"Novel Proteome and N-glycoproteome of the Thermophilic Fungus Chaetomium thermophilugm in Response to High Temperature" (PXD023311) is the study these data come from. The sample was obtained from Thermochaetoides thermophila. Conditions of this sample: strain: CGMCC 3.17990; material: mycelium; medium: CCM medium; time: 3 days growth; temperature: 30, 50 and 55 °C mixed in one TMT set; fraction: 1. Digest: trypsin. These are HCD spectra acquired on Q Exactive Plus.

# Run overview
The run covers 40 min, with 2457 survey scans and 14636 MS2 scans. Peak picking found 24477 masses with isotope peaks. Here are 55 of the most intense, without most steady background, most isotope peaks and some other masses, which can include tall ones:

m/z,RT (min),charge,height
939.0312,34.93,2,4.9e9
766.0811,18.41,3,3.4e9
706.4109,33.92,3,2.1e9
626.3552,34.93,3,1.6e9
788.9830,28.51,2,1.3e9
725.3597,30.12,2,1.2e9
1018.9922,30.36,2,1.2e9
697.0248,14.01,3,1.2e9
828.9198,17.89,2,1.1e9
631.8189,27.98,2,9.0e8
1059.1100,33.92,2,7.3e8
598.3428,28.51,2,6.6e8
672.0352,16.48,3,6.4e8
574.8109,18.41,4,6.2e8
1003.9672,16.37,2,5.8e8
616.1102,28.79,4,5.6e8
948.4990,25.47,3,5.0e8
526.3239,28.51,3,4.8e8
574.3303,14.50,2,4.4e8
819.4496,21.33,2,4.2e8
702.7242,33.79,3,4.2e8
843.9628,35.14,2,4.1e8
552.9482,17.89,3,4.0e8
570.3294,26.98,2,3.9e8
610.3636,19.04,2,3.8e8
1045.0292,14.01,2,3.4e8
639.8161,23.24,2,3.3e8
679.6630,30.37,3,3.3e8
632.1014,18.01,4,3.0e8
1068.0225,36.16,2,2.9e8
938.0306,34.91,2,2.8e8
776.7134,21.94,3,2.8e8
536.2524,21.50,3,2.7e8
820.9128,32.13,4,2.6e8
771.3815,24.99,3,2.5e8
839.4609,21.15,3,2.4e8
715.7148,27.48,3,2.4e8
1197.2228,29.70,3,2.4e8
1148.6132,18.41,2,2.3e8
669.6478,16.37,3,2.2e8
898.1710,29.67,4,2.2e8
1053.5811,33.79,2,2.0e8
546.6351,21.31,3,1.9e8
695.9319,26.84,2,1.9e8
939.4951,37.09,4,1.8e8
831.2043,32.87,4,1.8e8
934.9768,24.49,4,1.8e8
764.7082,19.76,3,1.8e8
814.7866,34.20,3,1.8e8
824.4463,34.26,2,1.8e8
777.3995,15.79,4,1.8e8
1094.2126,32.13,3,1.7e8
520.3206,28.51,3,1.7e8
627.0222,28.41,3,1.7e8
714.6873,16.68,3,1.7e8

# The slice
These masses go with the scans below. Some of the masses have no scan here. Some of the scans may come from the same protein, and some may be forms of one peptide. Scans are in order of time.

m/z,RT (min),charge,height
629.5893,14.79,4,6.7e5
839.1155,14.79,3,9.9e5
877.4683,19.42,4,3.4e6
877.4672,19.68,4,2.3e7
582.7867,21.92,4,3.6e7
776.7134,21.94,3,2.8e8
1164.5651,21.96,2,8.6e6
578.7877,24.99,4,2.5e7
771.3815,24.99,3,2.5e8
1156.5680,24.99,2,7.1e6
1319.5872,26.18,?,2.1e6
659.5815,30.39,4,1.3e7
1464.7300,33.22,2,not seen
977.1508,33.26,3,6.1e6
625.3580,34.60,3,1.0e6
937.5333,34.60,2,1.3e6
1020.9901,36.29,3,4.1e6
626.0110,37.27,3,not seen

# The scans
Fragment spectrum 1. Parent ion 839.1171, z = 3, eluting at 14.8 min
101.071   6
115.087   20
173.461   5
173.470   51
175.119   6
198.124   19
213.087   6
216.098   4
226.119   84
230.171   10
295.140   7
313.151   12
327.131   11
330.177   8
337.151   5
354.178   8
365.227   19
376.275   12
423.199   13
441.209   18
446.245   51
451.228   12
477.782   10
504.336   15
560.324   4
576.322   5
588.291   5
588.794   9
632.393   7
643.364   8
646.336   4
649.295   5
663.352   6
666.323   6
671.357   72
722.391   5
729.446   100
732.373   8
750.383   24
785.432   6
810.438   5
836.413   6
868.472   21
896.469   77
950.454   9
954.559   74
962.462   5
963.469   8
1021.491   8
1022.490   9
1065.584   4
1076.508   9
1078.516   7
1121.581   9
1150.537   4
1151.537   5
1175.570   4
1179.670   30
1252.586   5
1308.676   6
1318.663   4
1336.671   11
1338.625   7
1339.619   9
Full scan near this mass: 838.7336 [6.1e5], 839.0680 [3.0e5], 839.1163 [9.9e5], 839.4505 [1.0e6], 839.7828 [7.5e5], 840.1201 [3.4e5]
ID: [TMT6plex]-TDPQPQPQSQPQPQPQQK[TMT6plex] [99%]
Source protein: Putative forkhead transcription factor (CTHT_0023230, G0S4R2, Chaetomium thermophilum)
Peaks accounted for: {"y4": 729.446, "internal PQ": 226.119, "b6": 896.469, "y6": 954.559, "b4": 671.357, "b2": 446.245, "y8": 1179.670, "a6": 868.472, "y4++": 365.227, "internal PQ-CO": 198.124, "internal QPQS": 441.209, "y2": 504.336, "y1": 376.275, "internal PQPQ": 451.228, "internal PQS": 313.151, "b10": 1336.671, "y6++": 477.782, "cleaved tag": 230.171, "b8": 1121.581, "a4": 643.364, "internal QPQ": 354.178, "y3": 632.393, "internal PQS-H2O": 295.140, "internal PQPQSQ": 666.323, "internal DP": 213.087, "Q immonium": 101.071, "a10": 1308.676, "y12++": 810.438, "y7-NH3": 1065.584, "b10-H2O": 1318.663, "internal QS": 216.098}

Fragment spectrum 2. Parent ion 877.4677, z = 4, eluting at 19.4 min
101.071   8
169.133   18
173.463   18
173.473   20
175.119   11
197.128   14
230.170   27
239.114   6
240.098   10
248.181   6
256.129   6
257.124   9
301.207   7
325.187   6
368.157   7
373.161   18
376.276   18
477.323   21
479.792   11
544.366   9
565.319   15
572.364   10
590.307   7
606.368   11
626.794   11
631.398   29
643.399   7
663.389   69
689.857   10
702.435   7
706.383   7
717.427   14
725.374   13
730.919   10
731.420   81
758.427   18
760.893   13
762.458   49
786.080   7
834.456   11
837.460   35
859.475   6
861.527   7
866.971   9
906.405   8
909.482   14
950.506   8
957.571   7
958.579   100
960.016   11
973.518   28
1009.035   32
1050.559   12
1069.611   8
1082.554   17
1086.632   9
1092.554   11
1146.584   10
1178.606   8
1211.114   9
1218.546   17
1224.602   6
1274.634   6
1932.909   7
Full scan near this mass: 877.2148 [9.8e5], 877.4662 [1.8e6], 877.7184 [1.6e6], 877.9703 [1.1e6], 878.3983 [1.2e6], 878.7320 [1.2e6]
ID: [TMT6plex]-AVTAADTTSGK[TMT6plex]PN[Deamidated]GSQAM[Oxidation]QQQPVVGETK[TMT6plex] as its M+1 isotope [90%]
Source protein: Uncharacterized protein (CTHT_0011430, G0S0W0, Chaetomium thermophilum)
Peaks accounted for: {"y7": 958.579, "b11++": 731.420, "y4": 663.389, "y5": 762.458, "b13++": 837.460, "b17++": 1009.035, "b16++": 973.518, "cleaved tag": 230.170, "y2": 477.323, "y1": 376.276, "b6": 758.427, "internal PV-CO": 169.133, "b18++": 1082.554, "b15++": 909.482, "internal PV": 197.128, "y3": 606.368, "y7++": 479.792, "b19++": 1146.584, "b4": 572.364, "y8": 1086.632, "internal QQ": 257.124, "a4": 544.366, "y8-NH3": 1069.611, "Q immonium": 101.071, "b5": 643.399, "b1": 301.207, "y6": 861.527, "b21++": 1274.634, "b7": 859.475, "internal QPV": 325.187}

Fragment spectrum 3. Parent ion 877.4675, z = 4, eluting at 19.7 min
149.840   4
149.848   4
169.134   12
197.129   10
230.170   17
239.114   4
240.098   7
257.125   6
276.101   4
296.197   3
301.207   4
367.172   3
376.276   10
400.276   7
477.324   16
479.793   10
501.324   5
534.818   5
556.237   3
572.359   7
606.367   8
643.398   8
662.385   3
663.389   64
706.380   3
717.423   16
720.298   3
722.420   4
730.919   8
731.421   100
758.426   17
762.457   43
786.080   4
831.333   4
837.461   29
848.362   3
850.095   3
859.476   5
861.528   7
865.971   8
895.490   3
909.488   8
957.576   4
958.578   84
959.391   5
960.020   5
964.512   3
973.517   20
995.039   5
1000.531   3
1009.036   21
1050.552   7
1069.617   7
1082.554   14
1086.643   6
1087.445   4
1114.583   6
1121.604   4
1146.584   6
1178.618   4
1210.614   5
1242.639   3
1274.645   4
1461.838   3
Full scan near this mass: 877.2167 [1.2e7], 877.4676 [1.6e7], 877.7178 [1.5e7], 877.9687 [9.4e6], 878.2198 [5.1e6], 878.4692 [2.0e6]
ID: [TMT6plex]-AVTAADTTSGK[TMT6plex]PN[Deamidated]GSQAM[Oxidation]QQQPVVGETK[TMT6plex] as its M+1 isotope [90%]
Source protein: Uncharacterized protein (CTHT_0011430, G0S0W0, Chaetomium thermophilum)
Peaks accounted for: {"b11++": 731.421, "y7": 958.578, "y4": 663.389, "y5": 762.457, "b13++": 837.461, "b17++": 1009.036, "b16++": 973.517, "cleaved tag": 230.170, "b6": 758.426, "y2": 477.324, "b18++": 1082.554, "internal PV-CO": 169.134, "y7++": 479.793, "y1": 376.276, "internal PV": 197.129, "y3": 606.367, "b15++": 909.488, "b5": 643.398, "b14++": 865.971, "b2": 400.276, "y6": 861.528, "y8-NH3": 1069.617, "b4": 572.359, "y8": 1086.643, "b19++": 1146.584, "internal QQ": 257.125, "b20++": 1210.614, "b7": 859.476, "b3": 501.324, "y8-H2O++": 534.818, "b21++": 1274.645, "b1": 301.207, "b11-H2O++": 722.420, "internal M[Oxidation]Q": 276.101, "b17-NH3++": 1000.531, "internal PN[Deamidated]GSQA": 556.237, "b16-H2O++": 964.512, "b11": 1461.838, "internal PVV": 296.197}

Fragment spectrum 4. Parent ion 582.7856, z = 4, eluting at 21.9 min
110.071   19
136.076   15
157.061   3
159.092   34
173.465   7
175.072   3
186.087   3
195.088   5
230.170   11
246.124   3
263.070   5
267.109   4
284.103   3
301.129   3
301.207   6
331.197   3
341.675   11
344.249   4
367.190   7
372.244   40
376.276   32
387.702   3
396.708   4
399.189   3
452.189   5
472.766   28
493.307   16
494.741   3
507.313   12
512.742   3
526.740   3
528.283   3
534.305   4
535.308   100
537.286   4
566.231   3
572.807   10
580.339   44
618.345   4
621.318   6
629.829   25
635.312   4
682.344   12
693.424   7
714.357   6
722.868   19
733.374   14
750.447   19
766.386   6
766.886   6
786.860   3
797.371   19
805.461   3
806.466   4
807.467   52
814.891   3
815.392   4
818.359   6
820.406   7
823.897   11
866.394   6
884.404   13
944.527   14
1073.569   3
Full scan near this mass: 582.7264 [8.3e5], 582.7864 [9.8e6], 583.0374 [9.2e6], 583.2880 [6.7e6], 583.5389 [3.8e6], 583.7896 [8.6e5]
ID: [TMT6plex]-AAYM[Oxidation]DSWNAEHGGISN[Deamidated]K[TMT6plex] as its M+2 isotope [90%]
Source protein: Probable alpha/beta-glucosidase agdC (CTHT_0050770, G0SD45, Chaetomium thermophilum)
Peaks accounted for: {"b3": 535.308, "y6 2nd isotope": 807.467, "b2": 372.244, "W immonium": 159.092, "y1": 376.276, "H immonium": 110.071, "b5": 797.371, "Y immonium": 136.076, "b5-CH4SO": 733.374, "b6": 884.404, "a3": 507.313, "b4": 682.344, "cleaved tag": 230.170, "b6-CH4SO": 820.406, "b1": 301.207, "b6-H2O": 866.394, "b13++": 818.359, "internal M[Oxidation]D": 263.070, "internal NAEH": 452.189, "internal HG": 195.088, "a2": 344.249, "b4-CH4SO": 618.345, "internal EH": 267.109, "y6 isotope": 806.466, "internal WN": 301.129, "y6": 805.461, "internal NA": 186.087}

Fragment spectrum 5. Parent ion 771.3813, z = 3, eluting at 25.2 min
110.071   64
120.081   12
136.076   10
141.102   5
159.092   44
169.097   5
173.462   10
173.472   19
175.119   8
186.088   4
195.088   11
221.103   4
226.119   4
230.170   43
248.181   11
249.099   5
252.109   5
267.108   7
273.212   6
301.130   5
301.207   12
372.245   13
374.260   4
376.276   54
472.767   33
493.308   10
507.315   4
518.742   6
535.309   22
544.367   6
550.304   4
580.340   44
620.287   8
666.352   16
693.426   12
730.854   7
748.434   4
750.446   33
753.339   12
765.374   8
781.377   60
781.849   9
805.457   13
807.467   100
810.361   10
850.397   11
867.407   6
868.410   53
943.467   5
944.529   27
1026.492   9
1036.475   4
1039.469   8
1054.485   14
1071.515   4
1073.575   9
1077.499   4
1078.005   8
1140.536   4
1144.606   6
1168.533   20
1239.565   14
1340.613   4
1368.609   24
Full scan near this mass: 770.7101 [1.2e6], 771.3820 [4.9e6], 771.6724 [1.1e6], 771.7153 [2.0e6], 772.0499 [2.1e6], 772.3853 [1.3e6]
ID: [TMT6plex]-AAYMDSWNAEHGGISN[Deamidated]K[TMT6plex] as its M+2 isotope [90%]
Source protein: Probable alpha/beta-glucosidase agdC (CTHT_0050770, G0SD45, Chaetomium thermophilum)
Peaks accounted for: {"H immonium": 110.071, "b5": 781.377, "y1": 376.276, "b6": 868.410, "W immonium": 159.092, "cleaved tag": 230.170, "b10": 1368.609, "b3": 535.309, "b8": 1168.533, "b4": 666.352, "b7": 1054.485, "b9": 1239.565, "y6": 805.457, "b2": 372.245, "b1": 301.207, "b11++": 753.339, "b6-H2O": 850.397, "internal HG": 195.088, "Y immonium": 136.076, "b13++": 810.361, "b12++": 781.849, "a7": 1026.492, "y12++": 765.374, "internal EH": 267.108, "a1": 273.212, "internal EH-H2O": 249.099, "internal HGG": 252.109, "internal WN": 301.130, "internal NA": 186.088, "y5": 748.434, "a10": 1340.613, "a3": 507.315, "a8": 1140.536, "b7-H2O": 1036.475}

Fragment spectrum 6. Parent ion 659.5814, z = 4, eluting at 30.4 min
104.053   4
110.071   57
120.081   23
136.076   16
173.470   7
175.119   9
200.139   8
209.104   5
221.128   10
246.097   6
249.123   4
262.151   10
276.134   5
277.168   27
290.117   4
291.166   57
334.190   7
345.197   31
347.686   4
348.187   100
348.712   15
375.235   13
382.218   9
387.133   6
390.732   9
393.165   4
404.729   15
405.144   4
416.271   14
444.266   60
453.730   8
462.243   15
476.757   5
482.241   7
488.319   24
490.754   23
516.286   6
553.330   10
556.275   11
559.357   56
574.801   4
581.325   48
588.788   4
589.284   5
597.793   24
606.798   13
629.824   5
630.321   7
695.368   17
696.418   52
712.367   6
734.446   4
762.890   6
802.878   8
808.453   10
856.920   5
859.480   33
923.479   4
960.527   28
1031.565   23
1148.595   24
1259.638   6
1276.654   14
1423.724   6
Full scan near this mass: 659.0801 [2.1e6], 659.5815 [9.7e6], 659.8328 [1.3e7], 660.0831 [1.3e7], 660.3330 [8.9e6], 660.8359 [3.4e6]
ID: not identified

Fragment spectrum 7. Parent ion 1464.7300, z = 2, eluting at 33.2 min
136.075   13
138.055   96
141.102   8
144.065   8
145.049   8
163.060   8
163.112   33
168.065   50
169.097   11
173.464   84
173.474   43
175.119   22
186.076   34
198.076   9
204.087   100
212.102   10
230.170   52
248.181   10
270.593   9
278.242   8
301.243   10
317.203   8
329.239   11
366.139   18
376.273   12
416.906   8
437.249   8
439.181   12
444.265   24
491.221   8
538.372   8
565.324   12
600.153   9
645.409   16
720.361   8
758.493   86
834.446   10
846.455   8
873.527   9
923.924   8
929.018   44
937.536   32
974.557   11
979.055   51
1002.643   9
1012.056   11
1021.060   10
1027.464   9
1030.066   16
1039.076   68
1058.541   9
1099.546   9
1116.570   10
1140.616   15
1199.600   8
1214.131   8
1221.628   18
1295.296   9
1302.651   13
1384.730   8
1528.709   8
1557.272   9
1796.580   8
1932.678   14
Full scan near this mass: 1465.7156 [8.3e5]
ID: [TMT6plex]-VDNQTLTDIPLFLR carrying about 1054 Da of N-glycan of unsettled composition [90%]
Source protein: Probable alpha/beta-glucosidase agdC (CTHT_0050770, G0SD45, Chaetomium thermophilum)
Peaks accounted for: {"oxonium HexNAc": 204.087, "oxonium HexNAc fragment": 138.055, "y6": 758.493, "Y1++": 1039.076, "cleaved tag": 230.170, "oxonium HexNAc-2H2O": 168.065, "oxonium HexNAc-H2O": 186.076, "Y0++": 937.536, "b2": 444.265, "y1": 175.119, "Y3++": 1221.628, "oxonium HexHexNAc": 366.139, "y5": 645.409, "Y2++": 1140.616, "Y4++": 1302.651, "b1": 329.239, "y8": 974.557, "b8": 1116.570, "a1": 301.243, "b8-NH3": 1099.546, "y7": 873.527, "oxonium HexNAc fragment": 144.065}

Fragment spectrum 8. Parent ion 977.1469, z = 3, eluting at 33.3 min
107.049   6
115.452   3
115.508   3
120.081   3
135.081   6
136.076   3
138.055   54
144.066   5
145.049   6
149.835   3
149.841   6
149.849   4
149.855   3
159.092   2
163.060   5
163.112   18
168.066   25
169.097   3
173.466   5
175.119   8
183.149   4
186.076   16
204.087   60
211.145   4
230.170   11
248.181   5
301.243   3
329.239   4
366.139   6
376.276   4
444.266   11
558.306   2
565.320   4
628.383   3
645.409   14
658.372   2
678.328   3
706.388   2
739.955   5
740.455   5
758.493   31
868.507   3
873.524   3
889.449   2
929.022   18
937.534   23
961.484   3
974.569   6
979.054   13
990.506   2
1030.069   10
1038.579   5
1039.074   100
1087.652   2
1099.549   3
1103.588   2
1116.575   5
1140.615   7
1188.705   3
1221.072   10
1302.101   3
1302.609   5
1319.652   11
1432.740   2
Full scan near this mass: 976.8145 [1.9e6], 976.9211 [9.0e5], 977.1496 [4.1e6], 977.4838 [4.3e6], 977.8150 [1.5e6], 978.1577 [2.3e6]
ID: [TMT6plex]-VDN[Glycan:HexNAc2Hex4]QTLTDIPLFLR as its M+1 isotope [90%]
Source protein: Probable alpha/beta-glucosidase agdC (CTHT_0050770, G0SD45, Chaetomium thermophilum)
Peaks accounted for: {"Y1++": 1039.074, "oxonium HexNAc": 204.087, "oxonium HexNAc fragment": 138.055, "y6": 758.493, "oxonium HexNAc-2H2O": 168.066, "Y0++": 937.534, "oxonium HexNAc-H2O": 186.076, "y5": 645.409, "cleaved tag": 230.170, "b2": 444.266, "y1": 175.119, "Y2++": 1140.615, "oxonium HexHexNAc": 366.139, "y8": 974.569, "oxonium HexNAc fragment": 144.066, "b8": 1116.575, "internal IP-CO": 183.149, "b1": 329.239, "internal IP": 211.145, "a1": 301.243, "y7": 873.524, "b8-NH3": 1099.549, "y10": 1188.705, "F immonium": 120.081, "y5-NH3": 628.383, "b3": 558.306, "y9": 1087.652}

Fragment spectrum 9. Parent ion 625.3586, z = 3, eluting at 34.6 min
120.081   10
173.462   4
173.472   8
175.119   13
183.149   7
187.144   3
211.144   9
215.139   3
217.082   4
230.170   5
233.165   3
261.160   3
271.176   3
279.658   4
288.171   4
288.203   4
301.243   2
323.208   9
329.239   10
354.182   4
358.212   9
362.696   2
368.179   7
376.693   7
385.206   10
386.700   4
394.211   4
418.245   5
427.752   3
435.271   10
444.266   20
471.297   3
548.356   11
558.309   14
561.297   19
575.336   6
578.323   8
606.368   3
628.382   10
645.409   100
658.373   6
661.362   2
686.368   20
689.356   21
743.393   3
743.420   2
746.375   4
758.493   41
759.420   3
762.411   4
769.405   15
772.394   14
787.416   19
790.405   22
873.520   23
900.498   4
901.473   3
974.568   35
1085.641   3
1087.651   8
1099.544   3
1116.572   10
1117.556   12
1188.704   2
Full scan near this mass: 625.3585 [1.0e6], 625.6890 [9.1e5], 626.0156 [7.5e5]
ID: [TMT6plex]-VDNQTLTDIPLFLR [99%]
Source protein: Probable alpha/beta-glucosidase agdC (CTHT_0050770, G0SD45, Chaetomium thermophilum)
Peaks accounted for: {"y5": 645.409, "y6": 758.493, "y8": 974.568, "y7": 873.520, "b4": 686.368, "b2": 444.266, "b5": 787.416, "b5-H2O": 769.405, "b3": 558.309, "y1": 175.119, "y4": 548.356, "b1": 329.239, "y5-NH3": 628.382, "F immonium": 120.081, "b8": 1116.572, "y3": 435.271, "internal IP": 211.144, "internal PLF": 358.212, "y5++": 323.208, "y9": 1087.651, "internal IP-CO": 183.149, "a4": 658.373, "y3-NH3": 418.245, "cleaved tag": 230.170, "y2": 288.203, "internal TD": 217.082, "b6": 900.498, "b8-NH3": 1099.544, "internal LF": 261.160, "y2-NH3": 271.176, "internal IPLF": 471.297, "internal TL-CO": 187.144, "a5": 759.420, "internal TL": 215.139, "internal LF-CO": 233.165, "y10": 1188.704, "a1": 301.243}

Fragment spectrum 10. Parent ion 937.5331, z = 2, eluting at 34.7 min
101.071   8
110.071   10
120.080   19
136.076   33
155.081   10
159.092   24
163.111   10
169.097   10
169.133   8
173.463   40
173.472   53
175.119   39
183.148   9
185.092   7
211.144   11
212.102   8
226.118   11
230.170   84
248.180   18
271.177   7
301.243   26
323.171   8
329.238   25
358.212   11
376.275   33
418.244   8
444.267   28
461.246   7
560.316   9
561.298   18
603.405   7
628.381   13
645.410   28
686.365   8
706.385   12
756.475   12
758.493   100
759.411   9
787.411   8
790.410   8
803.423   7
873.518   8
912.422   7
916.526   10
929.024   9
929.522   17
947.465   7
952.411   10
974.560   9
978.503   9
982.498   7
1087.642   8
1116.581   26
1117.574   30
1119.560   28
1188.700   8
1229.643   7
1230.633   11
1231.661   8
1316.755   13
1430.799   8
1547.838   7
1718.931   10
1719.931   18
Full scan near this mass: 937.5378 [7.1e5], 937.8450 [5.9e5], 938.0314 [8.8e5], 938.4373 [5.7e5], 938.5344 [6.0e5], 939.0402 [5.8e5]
Same neutral mass as scan 9, in a different charge state and at about the same time. The peaks in common include scan 9's b8, y1, y5, y6, y7, y8, y9 and y10.
ID: [TMT6plex]-VDNQTLTDIPLFLR [99%]
Source protein: Probable alpha/beta-glucosidase agdC (CTHT_0050770, G0SD45, Chaetomium thermophilum)
Peaks accounted for: {"y6": 758.493, "cleaved tag": 230.170, "y1": 175.119, "b2": 444.267, "y5": 645.410, "b8": 1116.581, "a1": 301.243, "b1": 329.238, "F immonium": 120.080, "parent-NH3++ isotope": 929.522, "y5-NH3": 628.381, "y11": 1316.755, "internal PLF": 358.212, "parent-NH3++": 929.024, "y8": 974.560, "Q immonium": 101.071, "y10": 1188.700, "y9": 1087.642, "b5": 787.411, "y7": 873.518, "y3-NH3": 418.244, "y12": 1430.799, "b4": 686.365, "y2-NH3": 271.177, "b9": 1229.643}

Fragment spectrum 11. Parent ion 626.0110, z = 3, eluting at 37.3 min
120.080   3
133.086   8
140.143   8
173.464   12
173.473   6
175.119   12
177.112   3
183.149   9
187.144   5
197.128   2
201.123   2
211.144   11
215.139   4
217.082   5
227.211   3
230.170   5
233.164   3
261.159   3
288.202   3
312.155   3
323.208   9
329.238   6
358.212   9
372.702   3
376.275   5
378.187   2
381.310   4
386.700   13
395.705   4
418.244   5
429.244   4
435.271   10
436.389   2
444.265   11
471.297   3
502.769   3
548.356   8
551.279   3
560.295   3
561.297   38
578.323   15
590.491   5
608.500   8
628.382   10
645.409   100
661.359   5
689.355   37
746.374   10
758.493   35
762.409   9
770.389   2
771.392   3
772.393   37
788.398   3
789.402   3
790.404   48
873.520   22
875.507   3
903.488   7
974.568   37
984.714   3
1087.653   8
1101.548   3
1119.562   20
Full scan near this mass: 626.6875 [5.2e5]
ID: [TMT6plex]-VDN[Deamidated]QTLTDIPLFLR as its M+1 isotope [70%]; alternatively [TMT6plex]-VDNQ[Deamidated]TLTDIPLFLR as its M+1 isotope [15%]
Source protein: Probable alpha/beta-glucosidase agdC (CTHT_0050770, G0SD45, Chaetomium thermophilum)
Peaks accounted for (best match): {"y5": 645.409, "y8": 974.568, "y6": 758.493, "y7": 873.520, "y1": 175.119, "b2": 444.265, "internal IP": 211.144, "y3": 435.271, "y5-NH3": 628.382, "internal PLF": 358.212, "y5++": 323.208, "internal IP-CO": 183.149, "y4": 548.356, "y9": 1087.653, "b1": 329.238, "internal TL-CO": 187.144, "internal TD": 217.082, "y3-NH3": 418.244, "cleaved tag": 230.170, "internal TL": 215.139, "internal IPLF": 471.297, "F immonium": 120.080, "internal LF": 261.159, "y2": 288.202, "b5-H2O isotope": 771.392, "b5 isotope": 789.402, "b5": 788.398, "internal LF-CO": 233.164, "internal TL-H2O": 197.128, "b5-H2O": 770.389}

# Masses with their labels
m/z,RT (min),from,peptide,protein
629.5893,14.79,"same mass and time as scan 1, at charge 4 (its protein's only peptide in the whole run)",[TMT6plex]-TDPQPQPQSQPQPQPQQK[TMT6plex],Putative forkhead transcription factor (G0S4R2) (rests on one peptide)
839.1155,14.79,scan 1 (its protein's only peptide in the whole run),[TMT6plex]-TDPQPQPQSQPQPQPQQK[TMT6plex],Putative forkhead transcription factor (G0S4R2) (rests on one peptide)
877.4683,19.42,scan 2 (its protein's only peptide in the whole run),[TMT6plex]-AVTAADTTSGK[TMT6plex]PN[Deamidated]GSQAM[Oxidation]QQQPVVGETK[TMT6plex] as its M+1 isotope,Uncharacterized protein (G0S0W0) (rests on one peptide)
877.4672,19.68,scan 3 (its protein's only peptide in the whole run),[TMT6plex]-AVTAADTTSGK[TMT6plex]PN[Deamidated]GSQAM[Oxidation]QQQPVVGETK[TMT6plex] as its M+1 isotope,Uncharacterized protein (G0S0W0) (rests on one peptide)
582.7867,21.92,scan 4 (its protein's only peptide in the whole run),[TMT6plex]-AAYM[Oxidation]DSWNAEHGGISN[Deamidated]K[TMT6plex] as its M+2 isotope,Probable alpha/beta-glucosidase agdC (G0SD45) (rests on one peptide)
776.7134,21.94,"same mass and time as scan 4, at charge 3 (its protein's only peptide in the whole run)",[TMT6plex]-AAYM[Oxidation]DSWNAEHGGISN[Deamidated]K[TMT6plex] as its M+2 isotope,Probable alpha/beta-glucosidase agdC (G0SD45) (rests on one peptide)
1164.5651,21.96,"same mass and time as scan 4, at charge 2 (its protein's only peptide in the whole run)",[TMT6plex]-AAYM[Oxidation]DSWNAEHGGISN[Deamidated]K[TMT6plex] as its M+2 isotope,Probable alpha/beta-glucosidase agdC (G0SD45) (rests on one peptide)
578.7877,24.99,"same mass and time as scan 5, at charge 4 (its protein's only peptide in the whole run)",[TMT6plex]-AAYMDSWNAEHGGISN[Deamidated]K[TMT6plex] as its M+2 isotope,Probable alpha/beta-glucosidase agdC (G0SD45) (rests on one peptide)
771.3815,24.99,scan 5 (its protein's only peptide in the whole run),[TMT6plex]-AAYMDSWNAEHGGISN[Deamidated]K[TMT6plex] as its M+2 isotope,Probable alpha/beta-glucosidase agdC (G0SD45) (rests on one peptide)
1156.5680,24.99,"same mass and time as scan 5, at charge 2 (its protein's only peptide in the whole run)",[TMT6plex]-AAYMDSWNAEHGGISN[Deamidated]K[TMT6plex] as its M+2 isotope,Probable alpha/beta-glucosidase agdC (G0SD45) (rests on one peptide)
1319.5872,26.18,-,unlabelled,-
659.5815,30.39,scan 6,unlabelled,-
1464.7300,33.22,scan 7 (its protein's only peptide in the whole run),"[TMT6plex]-VDNQTLTDIPLFLR with an N-glycan of about 1054 Da, composition not settled",Probable alpha/beta-glucosidase agdC (G0SD45) (rests on one peptide)
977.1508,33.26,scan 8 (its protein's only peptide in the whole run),[TMT6plex]-VDN[Glycan:HexNAc2Hex4]QTLTDIPLFLR as its M+1 isotope,Probable alpha/beta-glucosidase agdC (G0SD45) (rests on one peptide)
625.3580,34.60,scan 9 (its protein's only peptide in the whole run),[TMT6plex]-VDNQTLTDIPLFLR,Probable alpha/beta-glucosidase agdC (G0SD45) (rests on one peptide)
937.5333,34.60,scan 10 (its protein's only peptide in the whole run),[TMT6plex]-VDNQTLTDIPLFLR,Probable alpha/beta-glucosidase agdC (G0SD45) (rests on one peptide)
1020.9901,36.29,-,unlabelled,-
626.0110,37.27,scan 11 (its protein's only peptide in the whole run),[TMT6plex]-VDN[Deamidated]QTLTDIPLFLR as its M+1 isotope (uncertain),Probable alpha/beta-glucosidase agdC (G0SD45) (rests on one peptide)

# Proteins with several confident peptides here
- Scans 4, 5, 7, 8, 9, 10 and 11: 2 peptides of Probable alpha/beta-glucosidase agdC (CTHT_0050770, G0SD45, Chaetomium thermophilum). These scans cover residues 541-557 and 795-808 of its 926 residues.